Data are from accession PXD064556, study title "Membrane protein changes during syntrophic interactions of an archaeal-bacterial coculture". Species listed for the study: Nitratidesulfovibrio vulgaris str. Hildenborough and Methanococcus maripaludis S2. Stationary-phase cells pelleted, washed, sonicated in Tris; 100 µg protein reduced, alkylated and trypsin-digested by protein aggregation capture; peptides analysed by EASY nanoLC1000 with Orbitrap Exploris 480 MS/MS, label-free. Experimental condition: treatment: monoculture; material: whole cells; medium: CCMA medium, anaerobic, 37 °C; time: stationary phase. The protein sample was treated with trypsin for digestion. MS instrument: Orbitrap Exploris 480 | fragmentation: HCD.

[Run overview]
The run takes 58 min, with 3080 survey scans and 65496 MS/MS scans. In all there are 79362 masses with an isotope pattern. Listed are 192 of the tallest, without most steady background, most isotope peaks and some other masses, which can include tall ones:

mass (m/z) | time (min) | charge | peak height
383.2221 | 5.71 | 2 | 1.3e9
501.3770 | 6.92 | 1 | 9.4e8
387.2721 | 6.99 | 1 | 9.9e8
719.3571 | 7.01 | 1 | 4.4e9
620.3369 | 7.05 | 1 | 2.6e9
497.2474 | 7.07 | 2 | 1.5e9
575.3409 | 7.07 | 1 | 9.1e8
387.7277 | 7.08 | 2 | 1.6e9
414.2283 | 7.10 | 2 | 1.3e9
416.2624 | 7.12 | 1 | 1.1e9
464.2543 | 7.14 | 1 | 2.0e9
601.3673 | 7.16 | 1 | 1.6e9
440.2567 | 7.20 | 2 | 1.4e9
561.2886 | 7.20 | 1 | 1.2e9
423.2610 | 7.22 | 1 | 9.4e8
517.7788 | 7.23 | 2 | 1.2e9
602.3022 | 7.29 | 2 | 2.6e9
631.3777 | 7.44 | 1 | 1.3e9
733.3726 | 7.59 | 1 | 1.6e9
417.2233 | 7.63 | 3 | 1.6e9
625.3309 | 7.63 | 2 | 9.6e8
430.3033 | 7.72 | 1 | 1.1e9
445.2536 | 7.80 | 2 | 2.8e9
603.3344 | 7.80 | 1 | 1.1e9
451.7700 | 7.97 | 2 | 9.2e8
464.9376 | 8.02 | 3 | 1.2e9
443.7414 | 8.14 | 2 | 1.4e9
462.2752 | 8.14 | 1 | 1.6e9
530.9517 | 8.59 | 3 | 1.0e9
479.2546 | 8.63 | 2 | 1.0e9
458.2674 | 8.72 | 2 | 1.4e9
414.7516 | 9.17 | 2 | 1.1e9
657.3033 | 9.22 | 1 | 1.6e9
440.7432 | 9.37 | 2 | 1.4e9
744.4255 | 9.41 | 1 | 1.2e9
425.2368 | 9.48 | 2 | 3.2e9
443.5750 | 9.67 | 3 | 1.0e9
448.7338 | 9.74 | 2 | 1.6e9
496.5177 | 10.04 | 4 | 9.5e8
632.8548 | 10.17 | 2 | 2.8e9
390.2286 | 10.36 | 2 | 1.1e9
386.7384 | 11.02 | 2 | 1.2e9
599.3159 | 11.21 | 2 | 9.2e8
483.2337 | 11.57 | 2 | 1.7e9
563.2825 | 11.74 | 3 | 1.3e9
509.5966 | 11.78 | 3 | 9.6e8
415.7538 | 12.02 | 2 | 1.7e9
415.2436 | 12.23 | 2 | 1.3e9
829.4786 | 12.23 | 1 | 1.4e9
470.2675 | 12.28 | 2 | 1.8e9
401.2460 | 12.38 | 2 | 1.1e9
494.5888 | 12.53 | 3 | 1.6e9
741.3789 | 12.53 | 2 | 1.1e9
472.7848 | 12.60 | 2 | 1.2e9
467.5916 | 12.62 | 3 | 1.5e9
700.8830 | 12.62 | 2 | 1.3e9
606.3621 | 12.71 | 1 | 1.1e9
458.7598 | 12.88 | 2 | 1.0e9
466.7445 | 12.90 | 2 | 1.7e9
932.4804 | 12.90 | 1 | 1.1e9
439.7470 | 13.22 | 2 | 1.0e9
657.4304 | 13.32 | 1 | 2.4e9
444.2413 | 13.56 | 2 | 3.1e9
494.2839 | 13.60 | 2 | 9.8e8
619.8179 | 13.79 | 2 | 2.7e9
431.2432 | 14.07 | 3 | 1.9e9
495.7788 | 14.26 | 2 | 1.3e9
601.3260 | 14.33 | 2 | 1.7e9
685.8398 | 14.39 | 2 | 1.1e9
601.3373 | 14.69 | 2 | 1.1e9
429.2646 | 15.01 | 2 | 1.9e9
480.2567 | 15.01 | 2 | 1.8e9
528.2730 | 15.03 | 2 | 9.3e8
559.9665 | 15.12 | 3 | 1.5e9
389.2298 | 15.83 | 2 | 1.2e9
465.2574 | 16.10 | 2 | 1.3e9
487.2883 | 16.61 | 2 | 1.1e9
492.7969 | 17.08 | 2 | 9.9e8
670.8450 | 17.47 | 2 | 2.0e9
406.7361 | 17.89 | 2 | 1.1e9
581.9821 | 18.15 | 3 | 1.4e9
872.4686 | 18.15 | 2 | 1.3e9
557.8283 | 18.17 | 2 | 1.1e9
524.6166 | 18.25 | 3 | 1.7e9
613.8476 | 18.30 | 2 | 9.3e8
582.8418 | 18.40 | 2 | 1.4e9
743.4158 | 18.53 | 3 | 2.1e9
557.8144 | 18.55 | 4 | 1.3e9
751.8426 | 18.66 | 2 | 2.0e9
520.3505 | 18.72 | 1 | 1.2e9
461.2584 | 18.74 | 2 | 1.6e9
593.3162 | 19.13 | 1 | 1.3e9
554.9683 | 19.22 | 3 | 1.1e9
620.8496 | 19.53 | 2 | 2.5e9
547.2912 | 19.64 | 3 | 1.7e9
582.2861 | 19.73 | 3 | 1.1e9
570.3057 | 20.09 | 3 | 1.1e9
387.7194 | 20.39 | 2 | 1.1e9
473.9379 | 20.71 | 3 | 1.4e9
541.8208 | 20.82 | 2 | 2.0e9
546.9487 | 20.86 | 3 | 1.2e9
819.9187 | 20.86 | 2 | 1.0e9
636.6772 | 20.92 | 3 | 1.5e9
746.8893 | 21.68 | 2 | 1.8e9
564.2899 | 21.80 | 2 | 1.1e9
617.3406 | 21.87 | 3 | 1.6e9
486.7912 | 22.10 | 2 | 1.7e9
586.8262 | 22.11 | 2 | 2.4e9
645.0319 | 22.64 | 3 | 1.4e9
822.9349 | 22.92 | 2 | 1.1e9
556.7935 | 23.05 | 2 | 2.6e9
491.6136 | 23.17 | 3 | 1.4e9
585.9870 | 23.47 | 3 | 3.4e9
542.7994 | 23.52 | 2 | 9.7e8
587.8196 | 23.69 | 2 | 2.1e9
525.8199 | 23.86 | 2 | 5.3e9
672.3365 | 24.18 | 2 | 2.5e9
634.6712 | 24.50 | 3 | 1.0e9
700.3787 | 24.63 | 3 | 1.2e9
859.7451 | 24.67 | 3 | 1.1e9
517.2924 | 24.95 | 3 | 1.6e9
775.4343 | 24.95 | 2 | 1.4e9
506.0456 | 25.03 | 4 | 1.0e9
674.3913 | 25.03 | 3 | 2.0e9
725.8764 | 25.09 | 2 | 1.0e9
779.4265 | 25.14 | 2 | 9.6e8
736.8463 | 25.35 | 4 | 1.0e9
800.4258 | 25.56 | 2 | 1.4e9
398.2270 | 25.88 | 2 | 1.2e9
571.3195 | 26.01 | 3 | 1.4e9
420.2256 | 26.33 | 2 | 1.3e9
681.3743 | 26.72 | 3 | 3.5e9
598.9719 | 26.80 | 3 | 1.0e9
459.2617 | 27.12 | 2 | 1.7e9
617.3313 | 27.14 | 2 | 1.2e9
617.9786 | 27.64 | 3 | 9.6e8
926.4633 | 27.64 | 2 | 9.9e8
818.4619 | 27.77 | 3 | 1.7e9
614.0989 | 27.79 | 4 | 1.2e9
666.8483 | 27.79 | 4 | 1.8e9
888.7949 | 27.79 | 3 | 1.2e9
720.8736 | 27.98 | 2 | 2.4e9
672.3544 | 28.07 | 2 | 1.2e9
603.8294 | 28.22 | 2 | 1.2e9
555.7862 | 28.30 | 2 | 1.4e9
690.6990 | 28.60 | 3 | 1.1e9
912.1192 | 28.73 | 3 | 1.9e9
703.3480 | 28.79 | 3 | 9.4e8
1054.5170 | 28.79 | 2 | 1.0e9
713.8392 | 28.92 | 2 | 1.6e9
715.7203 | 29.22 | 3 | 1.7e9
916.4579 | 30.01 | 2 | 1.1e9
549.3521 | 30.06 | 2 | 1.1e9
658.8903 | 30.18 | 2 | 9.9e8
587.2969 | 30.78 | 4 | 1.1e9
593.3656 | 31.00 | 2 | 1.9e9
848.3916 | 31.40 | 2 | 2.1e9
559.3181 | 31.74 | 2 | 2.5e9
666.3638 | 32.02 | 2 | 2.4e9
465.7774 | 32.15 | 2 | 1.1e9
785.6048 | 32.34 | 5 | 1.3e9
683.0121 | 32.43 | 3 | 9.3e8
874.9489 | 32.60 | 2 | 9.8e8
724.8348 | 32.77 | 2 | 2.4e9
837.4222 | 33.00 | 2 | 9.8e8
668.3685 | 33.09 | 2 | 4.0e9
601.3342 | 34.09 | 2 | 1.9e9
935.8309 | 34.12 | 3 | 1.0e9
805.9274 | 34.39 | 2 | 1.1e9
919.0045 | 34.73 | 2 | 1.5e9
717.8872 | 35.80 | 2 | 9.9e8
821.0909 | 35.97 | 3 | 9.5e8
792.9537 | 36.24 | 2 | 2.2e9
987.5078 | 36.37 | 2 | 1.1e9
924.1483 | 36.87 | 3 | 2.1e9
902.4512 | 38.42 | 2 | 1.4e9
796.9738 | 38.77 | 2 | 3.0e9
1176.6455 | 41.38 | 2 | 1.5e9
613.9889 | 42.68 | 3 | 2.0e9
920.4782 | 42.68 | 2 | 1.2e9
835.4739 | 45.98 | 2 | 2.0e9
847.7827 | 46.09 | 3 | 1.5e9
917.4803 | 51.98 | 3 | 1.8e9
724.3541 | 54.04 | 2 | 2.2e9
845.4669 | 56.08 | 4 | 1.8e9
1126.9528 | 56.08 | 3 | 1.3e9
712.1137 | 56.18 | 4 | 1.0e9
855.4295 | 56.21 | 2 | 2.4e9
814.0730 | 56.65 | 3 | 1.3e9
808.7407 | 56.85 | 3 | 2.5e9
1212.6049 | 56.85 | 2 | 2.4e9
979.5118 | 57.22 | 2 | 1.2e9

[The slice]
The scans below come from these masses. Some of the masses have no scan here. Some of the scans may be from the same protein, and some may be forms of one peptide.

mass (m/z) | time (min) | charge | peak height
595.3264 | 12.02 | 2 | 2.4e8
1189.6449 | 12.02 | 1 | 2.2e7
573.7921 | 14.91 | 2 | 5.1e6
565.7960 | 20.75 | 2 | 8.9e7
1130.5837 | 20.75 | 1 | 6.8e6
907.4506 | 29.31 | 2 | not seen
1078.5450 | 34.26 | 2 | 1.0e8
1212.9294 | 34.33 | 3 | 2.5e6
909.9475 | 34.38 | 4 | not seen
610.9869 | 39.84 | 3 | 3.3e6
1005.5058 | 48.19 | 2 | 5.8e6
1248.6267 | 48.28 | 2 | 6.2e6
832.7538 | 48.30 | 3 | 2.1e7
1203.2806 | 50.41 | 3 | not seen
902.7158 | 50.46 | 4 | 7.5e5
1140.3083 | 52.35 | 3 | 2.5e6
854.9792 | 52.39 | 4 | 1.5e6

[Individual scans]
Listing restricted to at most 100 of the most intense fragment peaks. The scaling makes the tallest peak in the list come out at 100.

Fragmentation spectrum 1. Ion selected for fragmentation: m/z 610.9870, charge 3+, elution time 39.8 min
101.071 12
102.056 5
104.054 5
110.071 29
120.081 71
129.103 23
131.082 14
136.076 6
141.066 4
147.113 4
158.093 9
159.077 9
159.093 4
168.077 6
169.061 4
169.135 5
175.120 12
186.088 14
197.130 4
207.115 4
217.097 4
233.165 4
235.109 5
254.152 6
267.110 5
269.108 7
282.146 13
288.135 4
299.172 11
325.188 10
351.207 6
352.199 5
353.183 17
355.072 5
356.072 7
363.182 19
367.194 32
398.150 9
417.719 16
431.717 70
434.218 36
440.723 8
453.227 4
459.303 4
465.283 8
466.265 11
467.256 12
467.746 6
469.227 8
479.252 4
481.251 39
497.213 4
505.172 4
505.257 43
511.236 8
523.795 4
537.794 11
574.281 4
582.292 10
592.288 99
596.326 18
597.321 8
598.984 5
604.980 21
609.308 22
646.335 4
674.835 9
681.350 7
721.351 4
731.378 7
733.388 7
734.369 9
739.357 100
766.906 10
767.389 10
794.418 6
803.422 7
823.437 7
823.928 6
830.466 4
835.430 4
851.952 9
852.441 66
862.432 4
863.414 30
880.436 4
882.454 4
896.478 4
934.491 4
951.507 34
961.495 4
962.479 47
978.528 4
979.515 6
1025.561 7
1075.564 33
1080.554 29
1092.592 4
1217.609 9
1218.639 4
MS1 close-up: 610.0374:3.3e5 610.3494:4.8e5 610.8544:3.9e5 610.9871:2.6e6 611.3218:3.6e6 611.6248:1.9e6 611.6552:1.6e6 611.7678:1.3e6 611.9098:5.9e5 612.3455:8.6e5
Putative IDs:
* QGLALMHEVLFSAAGMR, 0.99
Source protein: Pyruvate synthase subunit PorA (porA, Q6LX47)
Annotation: 101.071 is a1; 102.056 is immonium E; 104.054 is immonium M; 110.071 is immonium H; 120.081 is immonium F; 131.082 is int SA-CO; 141.066 is int SA-H2O; 158.093 is a2; 159.077 is int SA; 168.077 is b2-H2O; 169.061 is b2-NH3; 175.120 is y1; 186.088 is b2; 207.115 is int FS-CO; 217.097 is int FS-H2O; 235.109 is int FS; 267.110 is int HE; 269.108 is int MH; 282.146 is b3-NH3; 288.135 is y6-NH3^2+; 299.172 is b3; 352.199 is b4-H2O; 353.183 is b4-NH3; 363.182 is y3; 367.194 is b7-H2O^2+; 398.150 is int MHE; 417.719 is y8-H2O^2+; 431.717 is b8-H2O^2+; 434.218 is y4; 440.723 is b8^2+; 453.227 is int ALMH; 465.283 is b5-H2O; 466.265 is b5-NH3; 467.256 is y9-H2O^2+; 467.746 is y9-NH3^2+; 481.251 is b9-H2O^2+; 505.257 is y5; 511.236 is int LMHE; 537.794 is b10-H2O^2+; 574.281 is y6-H2O; 592.288 is y6; 596.326 is b6-H2O; 604.980 is parent-H2O^3+; 609.308 is y11^2+; 674.835 is y12^2+; 721.351 is y7-H2O; 731.378 is y13^2+; 733.388 is b7-H2O; 734.369 is b7-NH3; 739.357 is y7; 823.437 is y15^2+; 851.952 is y16^2+; 852.441 is y8; 862.432 is b8-H2O; 863.414 is b8-NH3; 880.436 is b8; 934.491 is y9-NH3; 951.507 is y9; 961.495 is b9-H2O; 962.479 is b9-NH3; 979.515 is b9; 1075.564 is b10-NH3; 1080.554 is y10; 1092.592 is b10; 1217.609 is y11

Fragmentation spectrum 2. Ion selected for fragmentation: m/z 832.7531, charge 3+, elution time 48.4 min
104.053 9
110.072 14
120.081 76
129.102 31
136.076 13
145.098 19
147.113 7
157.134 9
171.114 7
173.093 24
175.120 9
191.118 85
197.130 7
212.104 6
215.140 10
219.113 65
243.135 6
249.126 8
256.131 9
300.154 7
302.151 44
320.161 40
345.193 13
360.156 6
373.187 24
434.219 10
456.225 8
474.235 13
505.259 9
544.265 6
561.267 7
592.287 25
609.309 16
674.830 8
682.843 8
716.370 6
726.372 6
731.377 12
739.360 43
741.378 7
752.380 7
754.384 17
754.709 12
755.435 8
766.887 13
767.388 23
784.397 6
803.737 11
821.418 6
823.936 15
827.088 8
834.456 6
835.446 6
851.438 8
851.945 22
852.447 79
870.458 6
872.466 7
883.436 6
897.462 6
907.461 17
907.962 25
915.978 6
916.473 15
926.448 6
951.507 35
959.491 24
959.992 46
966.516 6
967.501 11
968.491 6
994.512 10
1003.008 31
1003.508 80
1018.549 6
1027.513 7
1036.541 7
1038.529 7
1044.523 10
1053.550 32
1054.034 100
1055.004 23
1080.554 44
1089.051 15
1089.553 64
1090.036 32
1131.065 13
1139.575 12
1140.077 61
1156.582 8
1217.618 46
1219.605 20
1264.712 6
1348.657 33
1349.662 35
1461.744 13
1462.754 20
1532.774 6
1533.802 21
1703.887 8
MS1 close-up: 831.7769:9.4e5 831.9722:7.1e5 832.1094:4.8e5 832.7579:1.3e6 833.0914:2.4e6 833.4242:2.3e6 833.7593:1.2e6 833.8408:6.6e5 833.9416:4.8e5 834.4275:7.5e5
Against scan 1, the neutral mass is about 665.30 Da heavier. Shared peaks include that scan's y8, y9, y10, y11, y11^2+, y12^2+, y13^2+ and y16^2+.
Putative IDs:
* AFTATSSQGLALMHEVLFSAAGMR, 0.99
Source protein: Pyruvate synthase subunit PorA (porA, Q6LX47)
Annotation: 104.053 is immonium M; 110.072 is immonium H; 120.081 is immonium F; 145.098 is int TA-CO; 171.114 is int GL; 173.093 is int TA; 175.120 is y1; 191.118 is a2; 219.113 is b2; 249.126 is int FT; 302.151 is b3-H2O; 320.161 is b3; 373.187 is b4-H2O; 434.219 is y4; 474.235 is b5-H2O; 505.259 is y5; 561.267 is b6-H2O; 592.287 is y6; 609.309 is y11^2+; 674.830 is y12^2+; 726.372 is y21^3+; 731.377 is y13^2+; 739.360 is y7; 766.887 is y14^2+; 767.388 is y14^2+ isotope; 827.088 is parent-NH3^3+; 851.945 is y16^2+; 852.447 is y8; 870.458 is b17-H2O^2+; 907.461 is y17-NH3^2+; 907.962 is y17-NH3^2+ isotope; 915.978 is y17^2+; 951.507 is y9; 959.491 is y18^2+; 959.992 is y18^2+ isotope; 1003.008 is y19^2+; 1044.523 is y20-H2O^2+; 1080.554 is y10; 1089.051 is y21^2+; 1131.065 is y22-NH3^2+; 1139.575 is y22^2+; 1217.618 is y11; 1348.657 is y12; 1349.662 is y12 isotope; 1461.744 is y13; 1462.754 is y13 isotope; 1532.774 is y14

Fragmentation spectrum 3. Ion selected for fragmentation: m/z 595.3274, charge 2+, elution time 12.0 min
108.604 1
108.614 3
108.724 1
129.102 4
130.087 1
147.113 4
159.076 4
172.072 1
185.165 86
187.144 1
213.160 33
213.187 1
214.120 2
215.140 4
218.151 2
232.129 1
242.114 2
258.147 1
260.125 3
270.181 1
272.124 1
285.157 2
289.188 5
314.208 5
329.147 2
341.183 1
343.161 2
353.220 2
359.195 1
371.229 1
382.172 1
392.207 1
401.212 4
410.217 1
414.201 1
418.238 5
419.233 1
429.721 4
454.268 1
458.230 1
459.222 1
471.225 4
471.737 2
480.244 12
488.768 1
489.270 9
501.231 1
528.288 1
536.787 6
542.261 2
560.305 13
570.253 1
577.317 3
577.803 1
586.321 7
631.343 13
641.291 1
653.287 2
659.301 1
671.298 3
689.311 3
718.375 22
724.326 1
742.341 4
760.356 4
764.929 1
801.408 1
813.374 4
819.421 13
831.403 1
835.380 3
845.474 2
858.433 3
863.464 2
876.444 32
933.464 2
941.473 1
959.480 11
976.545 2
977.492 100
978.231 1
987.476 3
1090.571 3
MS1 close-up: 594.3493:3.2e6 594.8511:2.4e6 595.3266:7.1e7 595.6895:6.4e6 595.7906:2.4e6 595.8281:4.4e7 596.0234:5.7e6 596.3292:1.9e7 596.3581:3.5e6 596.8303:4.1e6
Putative IDs:
* VITGTSAAAEAAK, 0.99
Source protein: Pyruvate synthase subunit PorA (porA, Q6LX47)
Annotation: 129.102 is y1-H2O; 130.087 is y1-NH3; 147.113 is y1; 159.076 is int TG; 185.165 is a2; 187.144 is int IT-CO; 213.160 is b2; 214.120 is int AAA; 215.140 is int IT; 218.151 is y2; 242.114 is int TGT-H2O; 260.125 is int TGT; 272.124 is int AAE; 289.188 is y3; 314.208 is b3; 343.161 is int AAAE; 353.220 is b4-H2O; 371.229 is b4; 401.212 is y9-H2O^2+; 410.217 is y9^2+; 429.721 is y10-H2O^2+; 454.268 is b5-H2O; 480.244 is y11-H2O^2+; 489.270 is y5; 536.787 is y12-H2O^2+; 560.305 is y6; 586.321 is parent-H2O^2+; 631.343 is y7; 718.375 is y8; 801.408 is y9-H2O; 819.421 is y9; 858.433 is y10-H2O; 876.444 is y10; 959.480 is y11-H2O; 977.492 is y11; 1090.571 is y12

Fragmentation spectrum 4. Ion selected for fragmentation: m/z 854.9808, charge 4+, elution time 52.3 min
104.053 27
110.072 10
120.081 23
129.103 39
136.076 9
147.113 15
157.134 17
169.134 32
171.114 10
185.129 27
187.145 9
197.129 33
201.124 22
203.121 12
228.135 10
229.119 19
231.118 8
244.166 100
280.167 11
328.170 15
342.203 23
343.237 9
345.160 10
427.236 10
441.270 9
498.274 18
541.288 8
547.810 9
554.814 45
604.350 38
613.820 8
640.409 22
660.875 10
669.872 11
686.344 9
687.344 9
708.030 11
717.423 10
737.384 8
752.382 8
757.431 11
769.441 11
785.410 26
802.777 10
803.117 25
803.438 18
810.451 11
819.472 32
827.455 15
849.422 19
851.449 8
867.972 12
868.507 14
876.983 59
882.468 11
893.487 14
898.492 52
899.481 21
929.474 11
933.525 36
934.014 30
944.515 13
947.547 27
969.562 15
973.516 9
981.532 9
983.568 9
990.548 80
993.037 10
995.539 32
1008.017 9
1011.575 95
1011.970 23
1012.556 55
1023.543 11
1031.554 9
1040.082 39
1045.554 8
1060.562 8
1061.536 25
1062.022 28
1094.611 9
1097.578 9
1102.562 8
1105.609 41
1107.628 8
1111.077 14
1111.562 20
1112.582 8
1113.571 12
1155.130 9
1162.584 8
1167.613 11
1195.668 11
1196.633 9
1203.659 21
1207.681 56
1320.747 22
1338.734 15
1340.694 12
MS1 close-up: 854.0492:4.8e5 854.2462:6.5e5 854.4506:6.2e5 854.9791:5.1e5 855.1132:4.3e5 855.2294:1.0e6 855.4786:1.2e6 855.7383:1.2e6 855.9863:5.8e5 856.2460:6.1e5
Putative IDs:
* IAEDEKVLLPVMVNLDGFILTHTVEPVTVPK, 0.99
Source protein: Pyruvate synthase subunit PorA (porA, Q6LX47)
Annotation: 104.053 is immonium M; 110.072 is immonium H; 120.081 is immonium F; 129.103 is y1-H2O; 147.113 is y1; 157.134 is a2; 169.134 is int PV-CO; 185.129 is b2; 197.129 is int PV; 201.124 is int TV; 203.121 is int VM-CO; 228.135 is int NL; 229.119 is int LD; 231.118 is int VM; 244.166 is y2; 328.170 is int PVM; 343.237 is y3; 345.160 is int MVN; 427.236 is int PVMV; 554.814 is b10^2+; 604.350 is b11^2+; 640.409 is y6; 660.875 is y12^2+; 669.872 is b12^2+; 686.344 is b6; 717.423 is y13^2+; 769.441 is y7; 785.410 is b7; 802.777 is y22^3+; 803.117 is y22^3+ isotope; 810.451 is y15-H2O^2+; 819.472 is y15^2+; 867.972 is y16-H2O^2+; 868.507 is y8; 876.983 is y16^2+; 898.492 is b8; 933.525 is y17^2+; 969.562 is y9; 981.532 is y18-H2O^2+; 990.548 is y18^2+; 1011.575 is b9; 1031.554 is y19-NH3^2+; 1040.082 is y19^2+; 1105.609 is b20^2+; 1155.130 is y21^2+; 1203.659 is y22^2+; 1207.681 is b11; 1320.747 is y12; 1338.734 is b12

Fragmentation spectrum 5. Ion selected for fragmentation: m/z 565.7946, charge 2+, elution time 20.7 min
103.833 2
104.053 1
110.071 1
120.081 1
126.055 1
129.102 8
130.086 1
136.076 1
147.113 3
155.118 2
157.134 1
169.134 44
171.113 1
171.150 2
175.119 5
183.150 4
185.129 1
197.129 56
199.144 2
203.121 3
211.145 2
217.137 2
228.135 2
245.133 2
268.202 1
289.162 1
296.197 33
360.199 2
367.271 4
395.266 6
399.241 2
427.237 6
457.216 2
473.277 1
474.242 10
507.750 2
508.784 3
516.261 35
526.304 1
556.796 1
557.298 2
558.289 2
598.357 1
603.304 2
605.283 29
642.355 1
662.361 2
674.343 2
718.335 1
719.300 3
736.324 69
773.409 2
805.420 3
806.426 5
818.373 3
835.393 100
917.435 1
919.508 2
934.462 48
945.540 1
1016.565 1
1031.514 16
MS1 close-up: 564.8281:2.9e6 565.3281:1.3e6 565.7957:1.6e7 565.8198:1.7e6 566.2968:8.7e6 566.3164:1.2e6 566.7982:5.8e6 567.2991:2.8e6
Putative IDs:
* VPVVMMNANR, 0.99
Source protein: Pyruvate synthase subunit PorA (porA, Q6LX47)
Annotation: 104.053 is immonium M; 169.134 is a2; 171.150 is int VV-CO; 175.119 is y1; 197.129 is b2; 199.144 is int VV; 268.202 is a3; 289.162 is y2; 296.197 is b3; 360.199 is y3; 367.271 is a4; 395.266 is b4; 427.237 is int PVVM; 457.216 is y4-NH3; 474.242 is y4; 507.750 is y9-NH3^2+; 516.261 is y9^2+; 526.304 is b5; 605.283 is y5; 719.300 is y6-NH3; 736.324 is y6; 818.373 is y7-NH3; 835.393 is y7; 917.435 is y8-NH3; 934.462 is y8; 1031.514 is y9

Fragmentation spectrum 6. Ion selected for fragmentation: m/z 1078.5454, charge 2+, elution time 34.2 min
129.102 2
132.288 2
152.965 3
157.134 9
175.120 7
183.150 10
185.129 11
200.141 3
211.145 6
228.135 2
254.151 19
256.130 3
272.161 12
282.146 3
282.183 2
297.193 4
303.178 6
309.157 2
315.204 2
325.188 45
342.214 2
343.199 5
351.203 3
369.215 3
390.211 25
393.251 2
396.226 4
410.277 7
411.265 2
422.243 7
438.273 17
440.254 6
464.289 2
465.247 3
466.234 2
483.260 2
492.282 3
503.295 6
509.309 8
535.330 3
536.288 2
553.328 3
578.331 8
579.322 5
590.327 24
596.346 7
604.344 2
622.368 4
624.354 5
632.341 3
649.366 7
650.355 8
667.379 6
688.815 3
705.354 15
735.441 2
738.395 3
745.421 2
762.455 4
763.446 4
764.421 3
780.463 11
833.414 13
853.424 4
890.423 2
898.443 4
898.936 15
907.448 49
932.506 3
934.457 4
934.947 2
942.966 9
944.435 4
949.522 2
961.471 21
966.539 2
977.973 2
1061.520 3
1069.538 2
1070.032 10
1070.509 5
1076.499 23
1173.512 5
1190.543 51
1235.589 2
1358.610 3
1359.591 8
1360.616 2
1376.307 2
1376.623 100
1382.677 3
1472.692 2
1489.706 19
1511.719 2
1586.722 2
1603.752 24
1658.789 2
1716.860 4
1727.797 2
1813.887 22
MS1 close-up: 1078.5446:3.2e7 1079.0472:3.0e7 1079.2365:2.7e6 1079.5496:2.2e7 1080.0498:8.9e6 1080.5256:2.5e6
Putative IDs:
* ALSAPINIWNDQQDSLSQR, 0.99
Source protein: Pyruvate synthase subunit PorA (porA, Q6LX47)
Annotation: 157.134 is a2; 175.120 is y1; 183.150 is int PI-CO; 185.129 is b2; 200.141 is int IN-CO; 211.145 is int PI; 228.135 is int IN; 254.151 is b3-H2O; 256.130 is int SAP; 272.161 is b3; 282.183 is int API; 303.178 is y2; 315.204 is a4; 325.188 is b4-H2O; 343.199 is b4; 369.215 is int LSAP; 390.211 is y3; 396.226 is int APIN; 422.243 is b5-H2O; 438.273 is int PINI; 440.254 is b5; 503.295 is y4; 535.330 is b6-H2O; 590.327 is y5; 624.354 is int PINIW; 649.366 is b7-H2O; 650.355 is b7-NH3; 667.379 is b7; 688.815 is y11^2+; 705.354 is y6; 738.395 is int PINIWN; 762.455 is b8-H2O; 780.463 is b8; 833.414 is y7; 898.443 is y15-H2O^2+; 898.936 is y15-NH3^2+; 907.448 is y15^2+; 934.457 is y16-NH3^2+; 942.966 is y16^2+; 949.522 is b9-NH3; 961.471 is y8; 966.539 is b9; 977.973 is y17-NH3^2+; 1069.538 is parent-H2O^2+; 1070.032 is parent-NH3^2+; 1076.499 is y9; 1173.512 is y10-NH3; 1190.543 is y10; 1358.610 is y11-H2O; 1359.591 is y11-NH3; 1376.623 is y11; 1472.692 is y12-NH3; 1489.706 is y12; 1586.722 is y13-NH3; 1603.752 is y13; 1813.887 is y15

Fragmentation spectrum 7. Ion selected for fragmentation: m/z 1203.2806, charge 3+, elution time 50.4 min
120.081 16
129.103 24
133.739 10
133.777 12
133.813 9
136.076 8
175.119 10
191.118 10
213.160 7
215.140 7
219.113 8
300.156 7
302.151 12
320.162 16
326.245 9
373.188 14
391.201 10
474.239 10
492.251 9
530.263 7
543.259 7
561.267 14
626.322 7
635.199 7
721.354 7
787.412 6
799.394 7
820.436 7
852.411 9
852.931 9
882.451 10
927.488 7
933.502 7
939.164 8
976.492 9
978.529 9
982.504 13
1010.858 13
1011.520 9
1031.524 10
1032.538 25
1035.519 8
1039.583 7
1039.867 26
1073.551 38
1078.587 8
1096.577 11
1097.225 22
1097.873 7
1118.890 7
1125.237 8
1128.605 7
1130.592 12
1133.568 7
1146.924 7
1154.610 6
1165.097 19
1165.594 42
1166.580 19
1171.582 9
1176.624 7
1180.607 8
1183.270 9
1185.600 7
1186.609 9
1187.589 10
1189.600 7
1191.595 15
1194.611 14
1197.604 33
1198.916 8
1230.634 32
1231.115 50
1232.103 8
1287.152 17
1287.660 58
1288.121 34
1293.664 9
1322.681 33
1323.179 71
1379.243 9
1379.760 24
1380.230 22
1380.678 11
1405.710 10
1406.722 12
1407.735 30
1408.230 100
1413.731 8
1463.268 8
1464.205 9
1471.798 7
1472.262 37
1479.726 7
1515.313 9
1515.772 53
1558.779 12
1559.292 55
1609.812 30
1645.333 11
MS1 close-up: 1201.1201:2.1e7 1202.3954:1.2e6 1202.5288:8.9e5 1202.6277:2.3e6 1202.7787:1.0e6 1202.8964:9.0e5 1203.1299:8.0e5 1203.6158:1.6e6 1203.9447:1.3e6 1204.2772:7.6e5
Against scan 2, this peptide measures about 1111.58 Da heavier. Shared peaks include that scan's b2, b3 and y1. Moved by the same mass, divided by the ion's charge: scan 2's y11^2+ to 1165.097 (y21^2+ here), y12^2+ to 1230.634 (y22^2+ here), y13^2+ to 1287.152 (y23^2+ here), y14^2+ to 1322.681 (y24^2+ here), y16^2+ to 1407.735 (y26^2+ here).
Putative IDs:
* AFTATSSQGLALMHEVLFSAAGMRVPVVMMNANR, 0.75
* AFTATSSQGLALMHEVLFAAAGM(+15.99)RVPVVMMNANR, 0.10
Source protein: Pyruvate synthase subunit PorA (porA, Q6LX47), if the peptide is right
Annotation, assuming the first: 120.081 is immonium F; 175.119 is y1; 191.118 is a2; 219.113 is b2; 302.151 is b3-H2O; 320.162 is b3; 373.188 is b4-H2O; 391.201 is b4; 474.239 is y4; 492.251 is b5; 561.267 is b6-H2O; 982.504 is y18^2+; 1031.524 is y9; 1035.519 is b11; 1096.577 is y20^2+; 1130.592 is y10; 1165.097 is y21^2+; 1165.594 is y21^2+ isotope; 1197.604 is parent-NH3^3+; 1230.634 is y22^2+; 1231.115 is b24-NH3^2+; 1287.152 is y23^2+; 1322.681 is y24^2+; 1323.179 is y24^2+ isotope; 1379.243 is y25^2+; 1407.735 is y26^2+; 1463.268 is y27-NH3^2+; 1558.779 is y29^2+; 1559.292 is b30-NH3^2+

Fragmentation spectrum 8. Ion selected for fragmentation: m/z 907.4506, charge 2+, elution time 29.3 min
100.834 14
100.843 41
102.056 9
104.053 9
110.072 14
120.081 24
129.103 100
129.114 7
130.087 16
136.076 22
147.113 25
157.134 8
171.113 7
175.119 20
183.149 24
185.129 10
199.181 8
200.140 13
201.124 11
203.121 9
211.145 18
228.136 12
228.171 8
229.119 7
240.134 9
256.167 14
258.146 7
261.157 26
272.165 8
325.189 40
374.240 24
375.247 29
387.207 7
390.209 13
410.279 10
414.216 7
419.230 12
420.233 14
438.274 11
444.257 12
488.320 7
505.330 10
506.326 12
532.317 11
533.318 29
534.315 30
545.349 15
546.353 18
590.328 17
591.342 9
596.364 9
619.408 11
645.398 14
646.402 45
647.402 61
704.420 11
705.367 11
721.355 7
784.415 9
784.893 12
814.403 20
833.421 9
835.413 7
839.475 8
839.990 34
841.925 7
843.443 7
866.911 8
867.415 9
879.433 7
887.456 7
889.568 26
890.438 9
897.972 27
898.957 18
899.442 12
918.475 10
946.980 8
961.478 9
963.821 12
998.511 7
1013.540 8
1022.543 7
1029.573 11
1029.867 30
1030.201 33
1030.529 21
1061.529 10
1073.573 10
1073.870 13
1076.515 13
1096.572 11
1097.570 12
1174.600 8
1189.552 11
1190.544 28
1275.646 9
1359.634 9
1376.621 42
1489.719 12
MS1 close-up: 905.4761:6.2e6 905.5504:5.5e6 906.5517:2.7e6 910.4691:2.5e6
Against scan 6, the neutral mass is about 342.19 Da lighter. Shared peaks include scan 6's y5, y6, y7, y8, y9, y10, y11 and y12. Moved by the same mass: scan 6's b7 to 325.189 (b3 here), b8 to 438.274 (b4 here).
Putative IDs:
* PINIWNDQQDSLSQR, 0.99
Source protein: Pyruvate synthase subunit PorA (porA, Q6LX47)
Annotation: 129.114 is immonium R; 175.119 is y1; 183.149 is a2; 211.145 is b2; 325.189 is b3; 390.209 is y3; 410.279 is a4; 438.274 is b4; 590.328 is y5; 705.367 is y6; 721.355 is b6-NH3; 833.421 is y7; 835.413 is b7-H2O; 961.478 is y8; 1076.515 is y9; 1190.544 is y10; 1376.621 is y11; 1489.719 is y12

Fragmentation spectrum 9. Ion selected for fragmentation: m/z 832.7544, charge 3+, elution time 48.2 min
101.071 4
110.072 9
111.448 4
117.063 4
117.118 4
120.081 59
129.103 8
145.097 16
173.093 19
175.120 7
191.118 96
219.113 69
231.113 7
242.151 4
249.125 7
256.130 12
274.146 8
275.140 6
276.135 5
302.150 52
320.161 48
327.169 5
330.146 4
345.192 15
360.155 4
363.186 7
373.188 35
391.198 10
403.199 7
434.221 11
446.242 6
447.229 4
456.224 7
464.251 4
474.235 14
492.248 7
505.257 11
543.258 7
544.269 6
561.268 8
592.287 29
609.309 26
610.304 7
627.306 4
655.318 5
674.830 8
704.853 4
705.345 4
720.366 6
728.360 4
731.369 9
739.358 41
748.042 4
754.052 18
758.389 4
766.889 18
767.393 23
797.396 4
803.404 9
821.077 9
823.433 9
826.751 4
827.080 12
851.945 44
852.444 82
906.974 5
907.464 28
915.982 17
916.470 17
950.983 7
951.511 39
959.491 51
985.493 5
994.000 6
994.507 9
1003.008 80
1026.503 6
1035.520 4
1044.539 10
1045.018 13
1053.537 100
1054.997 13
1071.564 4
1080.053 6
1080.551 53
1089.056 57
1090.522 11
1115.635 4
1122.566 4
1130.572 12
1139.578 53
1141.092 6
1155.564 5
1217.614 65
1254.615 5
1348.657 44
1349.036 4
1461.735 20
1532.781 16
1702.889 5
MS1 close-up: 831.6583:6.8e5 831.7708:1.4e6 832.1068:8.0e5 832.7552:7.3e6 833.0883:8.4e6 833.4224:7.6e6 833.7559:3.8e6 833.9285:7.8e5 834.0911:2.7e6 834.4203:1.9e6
Same precursor as scan 2 and at about the same time. Shared peaks include that scan's y14, y14^2+, y16^2+, y17^2+, y18^2+, y19^2+, y21^2+ and y22^2+.
Putative IDs:
* AFTATSSQGLALMHEVLFSAAGMR, 0.99
Source protein: Pyruvate synthase subunit PorA (porA, Q6LX47)
Annotation: 101.071 is immonium Q; 110.072 is immonium H; 120.081 is immonium F; 145.097 is int TA-CO; 173.093 is int TA; 175.120 is y1; 191.118 is a2; 219.113 is b2; 231.113 is int FT-H2O; 242.151 is int GLA; 249.125 is int FT; 302.150 is b3-H2O; 320.161 is b3; 360.155 is int SSQG; 363.186 is y3; 373.188 is b4-H2O; 391.198 is b4; 434.221 is y4; 464.251 is a5; 474.235 is b5-H2O; 492.248 is b5; 505.257 is y5; 561.268 is b6-H2O; 592.287 is y6; 609.309 is y11^2+; 674.830 is y12^2+; 731.369 is y13^2+; 739.358 is y7; 758.389 is y14-NH3^2+; 766.889 is y14^2+; 767.393 is y14^2+ isotope; 823.433 is y15^2+; 826.751 is parent-H2O^3+; 827.080 is parent-NH3^3+; 851.945 is y16^2+; 852.444 is y8; 906.974 is y17-H2O^2+; 907.464 is y17-NH3^2+; 915.982 is y17^2+; 950.983 is y18-NH3^2+; 951.511 is y9; 959.491 is y18^2+; 994.000 is y19-H2O^2+; 994.507 is y19-NH3^2+; 1003.008 is y19^2+; 1035.520 is b11; 1044.539 is y20-H2O^2+; 1045.018 is y20-NH3^2+; 1053.537 is y20^2+; 1080.053 is y21-H2O^2+; 1080.551 is y10; 1089.056 is y21^2+; 1130.572 is b12-H2O; 1139.578 is y22^2+; 1217.614 is y11; 1348.657 is y12; 1461.735 is y13; 1532.781 is y14; 1702.889 is y16

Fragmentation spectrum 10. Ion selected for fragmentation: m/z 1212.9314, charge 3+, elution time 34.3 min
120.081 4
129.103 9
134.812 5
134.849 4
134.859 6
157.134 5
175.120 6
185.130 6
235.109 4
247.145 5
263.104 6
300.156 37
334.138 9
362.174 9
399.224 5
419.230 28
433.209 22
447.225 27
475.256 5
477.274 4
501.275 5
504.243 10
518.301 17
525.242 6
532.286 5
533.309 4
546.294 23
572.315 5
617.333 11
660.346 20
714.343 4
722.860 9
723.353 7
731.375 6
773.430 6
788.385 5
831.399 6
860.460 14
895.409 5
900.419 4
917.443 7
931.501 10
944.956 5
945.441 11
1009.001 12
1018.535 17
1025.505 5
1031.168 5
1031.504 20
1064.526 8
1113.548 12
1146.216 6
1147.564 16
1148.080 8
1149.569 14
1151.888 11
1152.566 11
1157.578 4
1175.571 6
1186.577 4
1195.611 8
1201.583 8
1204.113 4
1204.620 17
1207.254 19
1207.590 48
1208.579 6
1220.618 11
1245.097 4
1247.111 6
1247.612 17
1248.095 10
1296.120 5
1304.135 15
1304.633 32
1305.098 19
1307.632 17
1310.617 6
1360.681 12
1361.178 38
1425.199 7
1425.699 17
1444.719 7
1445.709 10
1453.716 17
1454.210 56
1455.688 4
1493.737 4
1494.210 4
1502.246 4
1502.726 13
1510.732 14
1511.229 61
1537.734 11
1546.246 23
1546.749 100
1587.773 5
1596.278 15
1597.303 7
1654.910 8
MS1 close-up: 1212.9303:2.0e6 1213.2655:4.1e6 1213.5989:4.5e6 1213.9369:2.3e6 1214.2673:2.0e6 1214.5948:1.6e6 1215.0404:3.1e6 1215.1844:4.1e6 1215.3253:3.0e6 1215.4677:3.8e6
Putative IDs:
* LADFVANGELNAEYIKVESEHSAMSASIGASAAGAR, 0.99
Source protein: Pyruvate synthase subunit PorA (porA, Q6LX47)
Annotation: 120.081 is immonium F; 157.134 is a2; 175.120 is y1; 185.130 is b2; 300.156 is b3; 362.174 is int DFV; 419.230 is a4; 433.209 is int ADFV; 447.225 is b4; 518.301 is a5; 532.286 is y6; 546.294 is b5; 617.333 is b6; 660.346 is y8; 714.343 is b7-NH3; 722.860 is y16^2+; 731.375 is b7; 773.430 is y9; 860.460 is y10; 895.409 is y19^2+; 900.419 is b9-NH3; 917.443 is b9; 931.501 is y11; 944.956 is y20^2+; 1009.001 is y21^2+; 1018.535 is y12; 1149.569 is y13; 1207.254 is parent-NH3^3+; 1207.590 is parent-NH3^3+ isotope; 1220.618 is y14; 1247.111 is y25^2+; 1304.135 is y26^2+; 1304.633 is y26^2+ isotope; 1307.632 is y15; 1360.681 is y27^2+; 1361.178 is y27^2+ isotope; 1425.199 is y28^2+; 1425.699 is y28^2+ isotope; 1444.719 is y16; 1453.716 is y29^2+; 1454.210 is y29^2+ isotope; 1510.732 is y30^2+; 1537.734 is y31-NH3^2+; 1546.246 is y31^2+; 1587.773 is b31-H2O^2+

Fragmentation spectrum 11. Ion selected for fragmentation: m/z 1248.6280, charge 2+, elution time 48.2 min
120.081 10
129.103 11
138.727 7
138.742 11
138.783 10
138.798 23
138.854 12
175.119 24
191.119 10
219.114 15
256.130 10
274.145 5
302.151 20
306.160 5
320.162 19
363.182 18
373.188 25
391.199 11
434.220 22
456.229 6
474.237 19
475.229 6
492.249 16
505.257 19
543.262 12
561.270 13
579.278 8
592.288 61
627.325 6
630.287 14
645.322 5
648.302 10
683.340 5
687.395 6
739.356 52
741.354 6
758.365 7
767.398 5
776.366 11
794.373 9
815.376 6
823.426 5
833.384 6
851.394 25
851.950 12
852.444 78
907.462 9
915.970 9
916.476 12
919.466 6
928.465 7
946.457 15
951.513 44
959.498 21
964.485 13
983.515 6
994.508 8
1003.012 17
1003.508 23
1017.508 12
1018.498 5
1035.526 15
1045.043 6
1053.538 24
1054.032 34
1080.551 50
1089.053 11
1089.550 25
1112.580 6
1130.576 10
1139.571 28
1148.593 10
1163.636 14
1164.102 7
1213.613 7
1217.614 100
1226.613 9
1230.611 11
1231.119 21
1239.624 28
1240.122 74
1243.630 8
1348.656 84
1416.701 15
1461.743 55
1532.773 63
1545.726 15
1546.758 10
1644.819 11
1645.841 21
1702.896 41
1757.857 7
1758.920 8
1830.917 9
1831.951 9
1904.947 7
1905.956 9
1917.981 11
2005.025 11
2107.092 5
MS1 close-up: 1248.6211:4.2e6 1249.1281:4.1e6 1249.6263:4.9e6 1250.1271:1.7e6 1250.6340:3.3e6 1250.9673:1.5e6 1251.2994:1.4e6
Same neutral mass as scan 9, at another charge and at about the same time. Shared peaks include scan 9's y16, y16^2+, y17^2+, y18^2+, y19^2+, y20^2+, y21^2+ and y22^2+.
Putative IDs:
* AFTATSSQGLALMHEVLFSAAGMR, 0.99
Source protein: Pyruvate synthase subunit PorA (porA, Q6LX47)
Annotation: 120.081 is immonium F; 175.119 is y1; 191.119 is a2; 219.114 is b2; 302.151 is b3-H2O; 306.160 is y2; 320.162 is b3; 363.182 is y3; 373.188 is b4-H2O; 391.199 is b4; 434.220 is y4; 474.237 is b5-H2O; 492.249 is b5; 505.257 is y5; 561.270 is b6-H2O; 579.278 is b6; 592.288 is y6; 648.302 is b7-H2O; 739.356 is y7; 758.365 is y14-NH3^2+; 776.366 is b8-H2O; 794.373 is b8; 823.426 is y15^2+; 833.384 is b9-H2O; 851.394 is b9; 851.950 is y16^2+; 852.444 is y8; 907.462 is y17-NH3^2+; 915.970 is y17^2+; 916.476 is y17^2+ isotope; 946.457 is b10-H2O; 951.513 is y9; 959.498 is y18^2+; 964.485 is b10; 994.508 is y19-NH3^2+; 1003.012 is y19^2+; 1003.508 is y19^2+ isotope; 1017.508 is b11-H2O; 1018.498 is b11-NH3; 1035.526 is b11; 1053.538 is y20^2+; 1054.032 is y20^2+ isotope; 1080.551 is y10; 1089.053 is y21^2+; 1089.550 is y21^2+ isotope; 1130.576 is b12-H2O; 1139.571 is y22^2+; 1148.593 is b12; 1217.614 is y11; 1239.624 is parent-H2O^2+; 1240.122 is parent-NH3^2+; 1348.656 is y12; 1416.701 is b14; 1461.743 is y13; 1532.773 is y14; 1545.726 is b15; 1644.819 is b16; 1645.841 is y15; 1702.896 is y16; 1830.917 is y17; 1904.947 is b18; 1905.956 is b18 isotope; 1917.981 is y18; 2005.025 is y19

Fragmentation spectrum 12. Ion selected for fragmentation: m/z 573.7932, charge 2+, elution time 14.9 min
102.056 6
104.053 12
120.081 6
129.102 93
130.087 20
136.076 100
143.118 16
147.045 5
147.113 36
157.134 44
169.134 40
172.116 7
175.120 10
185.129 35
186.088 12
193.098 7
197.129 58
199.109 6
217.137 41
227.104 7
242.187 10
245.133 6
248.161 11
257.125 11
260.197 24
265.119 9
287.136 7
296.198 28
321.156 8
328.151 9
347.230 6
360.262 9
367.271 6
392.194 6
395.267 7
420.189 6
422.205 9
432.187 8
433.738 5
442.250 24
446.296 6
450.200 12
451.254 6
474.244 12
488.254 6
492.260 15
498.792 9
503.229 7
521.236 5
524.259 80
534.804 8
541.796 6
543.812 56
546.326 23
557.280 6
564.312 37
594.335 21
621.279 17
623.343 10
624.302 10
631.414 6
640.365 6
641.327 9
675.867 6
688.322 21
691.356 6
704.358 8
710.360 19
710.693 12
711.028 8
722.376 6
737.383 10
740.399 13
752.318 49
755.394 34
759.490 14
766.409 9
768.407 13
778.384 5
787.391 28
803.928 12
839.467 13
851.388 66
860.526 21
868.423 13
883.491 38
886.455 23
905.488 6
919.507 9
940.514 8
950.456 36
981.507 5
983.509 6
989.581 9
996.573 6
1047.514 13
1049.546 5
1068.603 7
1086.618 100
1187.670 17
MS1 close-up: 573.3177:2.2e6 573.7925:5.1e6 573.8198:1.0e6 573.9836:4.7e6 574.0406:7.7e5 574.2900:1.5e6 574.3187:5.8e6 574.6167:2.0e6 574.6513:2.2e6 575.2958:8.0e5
Against scan 5, this peptide measures about 16.00 Da heavier. Shared peaks include scan 5's b2, b3, b4, y1 and y4. Moved by the same mass: scan 5's y5 to 621.279, y6 to 752.318, y7 to 851.388, y8 to 950.456, y9 to 1047.514.
Putative IDs:
* VPVVMM(+15.99)NANR, 0.98
Source protein: Pyruvate synthase subunit PorA (porA, Q6LX47)
Annotation: 104.053 is immonium M; 169.134 is a2; 175.120 is y1; 197.129 is b2; 296.198 is b3; 367.271 is a4; 395.267 is b4; 474.244 is y4; 492.260 is y9-CH4SO^2+; 524.259 is y9^2+; 541.796 is parent-CH4SO^2+; 557.280 is y5-CH4SO; 621.279 is y5; 688.322 is y6-CH4SO; 752.318 is y6; 787.391 is b7; 851.388 is y7; 886.455 is y8-CH4SO; 950.456 is y8; 983.509 is y9-CH4SO; 1047.514 is y9
Probably mixed in: IAGGAYTPETGAGKVVTK, 3+, precursor 573.98. Ions: 147.113 is y1; 185.129 is b2; 248.161 is y2; 347.230 is y3; 446.296 is y4; 631.414 is y6; 860.526 is y9; 1086.618 is y11; 1187.670 is y12

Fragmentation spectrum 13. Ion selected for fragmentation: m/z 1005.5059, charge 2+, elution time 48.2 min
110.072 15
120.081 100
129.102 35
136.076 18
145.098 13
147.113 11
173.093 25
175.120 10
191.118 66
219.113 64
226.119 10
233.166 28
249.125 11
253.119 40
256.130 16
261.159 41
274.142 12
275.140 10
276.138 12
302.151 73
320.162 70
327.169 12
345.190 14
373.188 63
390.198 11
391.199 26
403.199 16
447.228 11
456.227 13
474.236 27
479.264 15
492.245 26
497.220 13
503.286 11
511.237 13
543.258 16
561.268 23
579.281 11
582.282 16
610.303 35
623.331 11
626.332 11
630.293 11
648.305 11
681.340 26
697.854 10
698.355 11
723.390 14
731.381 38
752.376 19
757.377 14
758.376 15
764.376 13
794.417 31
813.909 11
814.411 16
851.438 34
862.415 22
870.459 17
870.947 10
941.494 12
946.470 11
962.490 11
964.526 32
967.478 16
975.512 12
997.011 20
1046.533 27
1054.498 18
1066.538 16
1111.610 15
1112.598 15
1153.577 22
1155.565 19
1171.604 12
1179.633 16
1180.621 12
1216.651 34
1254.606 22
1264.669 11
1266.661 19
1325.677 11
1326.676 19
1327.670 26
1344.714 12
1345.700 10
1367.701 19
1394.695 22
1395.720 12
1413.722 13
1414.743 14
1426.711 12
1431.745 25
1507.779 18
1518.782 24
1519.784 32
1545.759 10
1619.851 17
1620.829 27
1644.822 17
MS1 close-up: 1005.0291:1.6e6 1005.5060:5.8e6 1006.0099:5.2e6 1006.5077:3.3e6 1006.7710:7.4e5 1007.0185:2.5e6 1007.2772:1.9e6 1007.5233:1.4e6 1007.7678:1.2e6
Against scan 2, the neutral mass is about 486.24 Da lighter. Recurring here: scan 2's b2 and b3. Shifted by that mass: scan 2's y7 to 253.119 (y2 here), y11 to 731.381 (y6 here), y12 to 862.415 (y7 here), y13 to 975.512 (y8 here), y14 to 1046.533 (y9 here).
Putative IDs:
* AFTATSSQGLALMHEVLFS, 0.99
Source protein: Pyruvate synthase subunit PorA (porA, Q6LX47)
Annotation: 110.072 is immonium H; 120.081 is immonium F; 145.098 is int TA-CO; 173.093 is int TA; 191.118 is a2; 219.113 is b2; 249.125 is int FT; 253.119 is y2; 256.130 is int TAT-H2O; 274.142 is int TAT; 302.151 is b3-H2O; 320.162 is b3; 373.188 is b4-H2O; 391.199 is b4; 474.236 is b5-H2O; 479.264 is int HEVL; 492.245 is b5; 497.220 is int MHEV; 511.237 is int LMHE; 561.268 is b6-H2O; 579.281 is b6; 648.305 is b7-H2O; 731.381 is y6; 764.376 is b15-H2O^2+; 813.909 is b16-H2O^2+; 814.411 is b16-NH3^2+; 862.415 is y7; 870.459 is b17-H2O^2+; 870.947 is b17-NH3^2+; 946.470 is b10-H2O; 975.512 is y8; 997.011 is parent-NH3^2+; 1046.533 is y9; 1216.651 is y11; 1326.676 is y12-H2O; 1327.670 is y12-NH3; 1344.714 is y12; 1413.722 is y13-H2O; 1414.743 is y13-NH3; 1431.745 is y13; 1518.782 is y14; 1519.784 is y14 isotope; 1545.759 is b15; 1619.851 is y15; 1644.822 is b16

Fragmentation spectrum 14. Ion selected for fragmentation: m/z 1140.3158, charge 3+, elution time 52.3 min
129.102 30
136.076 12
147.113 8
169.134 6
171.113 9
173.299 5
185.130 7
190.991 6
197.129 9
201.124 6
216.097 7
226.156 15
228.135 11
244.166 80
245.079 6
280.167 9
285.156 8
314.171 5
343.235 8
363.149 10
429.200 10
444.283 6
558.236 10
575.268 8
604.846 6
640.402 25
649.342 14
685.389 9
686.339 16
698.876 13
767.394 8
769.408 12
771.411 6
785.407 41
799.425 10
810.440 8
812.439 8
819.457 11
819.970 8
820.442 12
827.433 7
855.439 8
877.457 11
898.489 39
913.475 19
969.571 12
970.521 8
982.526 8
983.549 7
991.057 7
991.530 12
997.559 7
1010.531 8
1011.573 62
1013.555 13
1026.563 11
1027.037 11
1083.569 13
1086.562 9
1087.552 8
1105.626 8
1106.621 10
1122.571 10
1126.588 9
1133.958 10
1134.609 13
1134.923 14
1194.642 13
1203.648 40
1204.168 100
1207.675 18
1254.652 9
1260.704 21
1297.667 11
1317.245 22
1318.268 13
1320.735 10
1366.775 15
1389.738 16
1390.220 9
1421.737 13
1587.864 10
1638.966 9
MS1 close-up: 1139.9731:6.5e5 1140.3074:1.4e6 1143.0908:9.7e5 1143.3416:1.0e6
Putative IDs:
* IAEDEKVLLPVMVN(+0.98)LDGFILTHTVEPVTVPK as its M+1 isotope, 0.90
Source protein: Pyruvate synthase subunit PorA (porA, Q6LX47)
Annotation: 129.102 is y1-H2O; 147.113 is y1; 169.134 is int PV-CO; 185.130 is b2; 197.129 is int PV; 201.124 is int TV; 226.156 is y2-H2O; 244.166 is y2; 245.079 is int ED; 314.171 is b3; 343.235 is y3; 429.200 is b4; 444.283 is y4; 558.236 is b5; 640.402 is y6; 686.339 is b6; 767.394 is b7-H2O; 785.407 is b7; 819.457 is y15^2+; 898.489 is b8; 969.571 is y9; 982.526 is y18-NH3^2+; 1011.573 is b9; 1106.621 is y10; 1133.958 is parent-H2O^3+; 1204.168 is y22^2+; 1260.704 is y23^2+; 1317.245 is y24^2+; 1320.735 is y12; 1366.775 is y25^2+; 1389.738 is b25^2+; 1587.864 is b29^2+

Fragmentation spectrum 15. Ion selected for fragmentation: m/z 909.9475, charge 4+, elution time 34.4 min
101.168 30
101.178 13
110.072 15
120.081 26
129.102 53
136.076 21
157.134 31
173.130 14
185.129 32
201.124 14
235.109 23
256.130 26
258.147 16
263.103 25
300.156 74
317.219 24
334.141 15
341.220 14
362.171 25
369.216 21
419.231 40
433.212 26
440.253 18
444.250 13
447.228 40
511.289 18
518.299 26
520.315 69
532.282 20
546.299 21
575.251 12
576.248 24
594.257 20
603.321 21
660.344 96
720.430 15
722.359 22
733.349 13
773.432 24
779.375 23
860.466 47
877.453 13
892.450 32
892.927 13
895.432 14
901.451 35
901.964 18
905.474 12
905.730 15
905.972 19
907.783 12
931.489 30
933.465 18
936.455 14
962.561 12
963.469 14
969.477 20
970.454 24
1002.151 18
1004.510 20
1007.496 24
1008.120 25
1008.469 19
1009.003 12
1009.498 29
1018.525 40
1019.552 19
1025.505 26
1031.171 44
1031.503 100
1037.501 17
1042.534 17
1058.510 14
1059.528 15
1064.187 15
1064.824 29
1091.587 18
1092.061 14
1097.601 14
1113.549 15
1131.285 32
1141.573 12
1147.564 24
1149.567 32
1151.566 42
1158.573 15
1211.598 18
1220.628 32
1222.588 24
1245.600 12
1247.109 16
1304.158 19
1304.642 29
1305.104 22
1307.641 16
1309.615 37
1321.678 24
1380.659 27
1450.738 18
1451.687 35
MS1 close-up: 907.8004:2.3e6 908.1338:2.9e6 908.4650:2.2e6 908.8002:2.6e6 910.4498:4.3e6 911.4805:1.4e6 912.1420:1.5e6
The same neutral mass as scan 10, in a different charge state and at about the same time. Shared peaks include scan 10's y10, y11, y12, y13, y14, y15, y21^2+ and y25^2+.
Putative IDs:
* LADFVANGELNAEYIKVESEHSAMSASIGASAAGAR, 0.99
Source protein: Pyruvate synthase subunit PorA (porA, Q6LX47)
Annotation: 110.072 is immonium H; 120.081 is immonium F; 136.076 is immonium Y; 157.134 is a2; 185.129 is b2; 258.147 is int SIG; 300.156 is b3; 334.141 is int ADF; 362.171 is int DFV; 419.231 is a4; 433.212 is int ADFV; 444.250 is int KVES; 447.228 is b4; 518.299 is a5; 532.282 is y6; 546.299 is b5; 603.321 is y7; 660.344 is y8; 773.432 is y9; 860.466 is y10; 931.489 is y11; 969.477 is y29^3+; 1007.496 is y30^3+; 1009.003 is y21^2+; 1009.498 is y21^2+ isotope; 1018.525 is y12; 1031.171 is y31^3+; 1031.503 is y31^3+ isotope; 1064.187 is y32^3+; 1064.824 is b31^3+; 1149.567 is y13; 1151.566 is y34^3+; 1211.598 is y24^2+; 1220.628 is y14; 1247.109 is y25^2+; 1307.641 is y15; 1380.659 is b26-NH3^2+
Probably mixed in: SPAIAASAM(+15.99)ATVDELSGGR, 2+, precursor 910.45. Ions: 256.130 is b3; 369.216 is b4; 440.253 is b5; 511.289 is b6; 733.349 is y7; 933.465 is y9; 1004.510 is y10; 1309.615 is y13; 1451.687 is y15

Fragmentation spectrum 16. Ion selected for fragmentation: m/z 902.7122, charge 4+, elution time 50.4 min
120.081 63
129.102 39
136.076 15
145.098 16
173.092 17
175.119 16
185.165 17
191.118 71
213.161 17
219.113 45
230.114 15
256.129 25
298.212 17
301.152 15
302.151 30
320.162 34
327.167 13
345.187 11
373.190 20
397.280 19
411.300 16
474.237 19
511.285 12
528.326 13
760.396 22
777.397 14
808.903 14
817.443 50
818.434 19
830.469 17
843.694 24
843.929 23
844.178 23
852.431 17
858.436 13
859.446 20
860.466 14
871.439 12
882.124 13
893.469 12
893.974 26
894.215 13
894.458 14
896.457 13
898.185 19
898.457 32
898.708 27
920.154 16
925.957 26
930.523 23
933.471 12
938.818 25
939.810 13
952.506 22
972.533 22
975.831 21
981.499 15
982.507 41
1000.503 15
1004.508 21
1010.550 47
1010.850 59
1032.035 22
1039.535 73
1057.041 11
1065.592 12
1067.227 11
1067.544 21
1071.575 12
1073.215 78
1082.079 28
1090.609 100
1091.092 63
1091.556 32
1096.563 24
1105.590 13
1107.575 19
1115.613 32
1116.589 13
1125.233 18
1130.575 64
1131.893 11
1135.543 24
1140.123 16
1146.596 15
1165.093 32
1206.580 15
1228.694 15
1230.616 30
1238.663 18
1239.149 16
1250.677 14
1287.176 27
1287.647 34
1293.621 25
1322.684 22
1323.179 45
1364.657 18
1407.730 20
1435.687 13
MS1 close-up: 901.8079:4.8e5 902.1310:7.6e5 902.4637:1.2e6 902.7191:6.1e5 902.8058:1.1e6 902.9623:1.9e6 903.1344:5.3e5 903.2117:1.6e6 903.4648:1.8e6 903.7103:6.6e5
Relative to scan 11, this peptide measures about 1111.58 Da heavier. The peaks in common include scan 11's b2, b3 and y1. Moved by the same mass, divided by the ion's charge: scan 11's y16^2+ to 1407.730 (y26^2+ here).
Putative IDs:
* AFTATSSQGLALMHEVLFSAAGMRVPVVMMNANR, 0.95
Source protein: Pyruvate synthase subunit PorA (porA, Q6LX47)
Annotation: 120.081 is immonium F; 175.119 is y1; 191.118 is a2; 219.113 is b2; 230.114 is int SAA; 298.212 is int LAL; 302.151 is b3-H2O; 320.162 is b3; 373.190 is b4-H2O; 474.237 is y4; 808.903 is y15^2+; 843.929 is y16-NH3^2+; 852.431 is y16^2+; 858.436 is y23^3+; 882.124 is y24^3+; 898.185 is parent-H2O^4+; 898.457 is parent-NH3^4+; 898.708 is parent-NH3^4+ isotope; 925.957 is y17^2+; 938.818 is y26^3+; 981.499 is y27^3+; 982.507 is y18^2+; 1032.035 is b20^2+; 1039.535 is y29^3+; 1067.544 is b21^2+; 1073.215 is y30^3+; 1096.563 is y20^2+; 1130.575 is y10; 1165.093 is y21^2+; 1230.616 is y22^2+; 1287.176 is y23^2+; 1322.684 is y24^2+; 1323.179 is y24^2+ isotope; 1407.730 is y26^2+

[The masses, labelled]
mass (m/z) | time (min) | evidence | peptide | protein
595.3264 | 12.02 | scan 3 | VITGTSAAAEAAK | porA
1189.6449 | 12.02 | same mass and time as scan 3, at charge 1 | VITGTSAAAEAAK | porA
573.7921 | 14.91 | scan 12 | VPVVMM(+15.99)NANR | porA
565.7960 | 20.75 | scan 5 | VPVVMMNANR | porA
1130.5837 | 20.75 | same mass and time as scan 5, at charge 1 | VPVVMMNANR | porA
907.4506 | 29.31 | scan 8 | PINIWNDQQDSLSQR | porA
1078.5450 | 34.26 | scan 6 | ALSAPINIWNDQQDSLSQR | porA
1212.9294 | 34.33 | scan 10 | LADFVANGELNAEYIKVESEHSAMSASIGASAAGAR | porA
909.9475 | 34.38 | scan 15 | LADFVANGELNAEYIKVESEHSAMSASIGASAAGAR | porA
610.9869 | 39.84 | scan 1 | QGLALMHEVLFSAAGMR | porA
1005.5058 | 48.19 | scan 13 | AFTATSSQGLALMHEVLFS | porA
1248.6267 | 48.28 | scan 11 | AFTATSSQGLALMHEVLFSAAGMR | porA
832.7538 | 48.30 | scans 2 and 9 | AFTATSSQGLALMHEVLFSAAGMR | porA
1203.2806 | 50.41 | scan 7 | AFTATSSQGLALMHEVLFSAAGMRVPVVMMNANR (uncertain) | porA, if the peptide is right
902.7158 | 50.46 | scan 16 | AFTATSSQGLALMHEVLFSAAGMRVPVVMMNANR | porA
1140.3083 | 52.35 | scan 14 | IAEDEKVLLPVMVN(+0.98)LDGFILTHTVEPVTVPK as its M+1 isotope | porA
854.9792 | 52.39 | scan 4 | IAEDEKVLLPVMVNLDGFILTHTVEPVTVPK | porA

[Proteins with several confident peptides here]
- Scans 1, 2, 3, 4, 5, 6, 8, 9, 10, 11, 12, 13, 14, 15 and 16: 10 peptides of Pyruvate synthase subunit PorA (porA, Q6LX47). These scans cover residues 6-18, 40-128 and 153-183 of its 387 residues. Scan 7 may belong here too.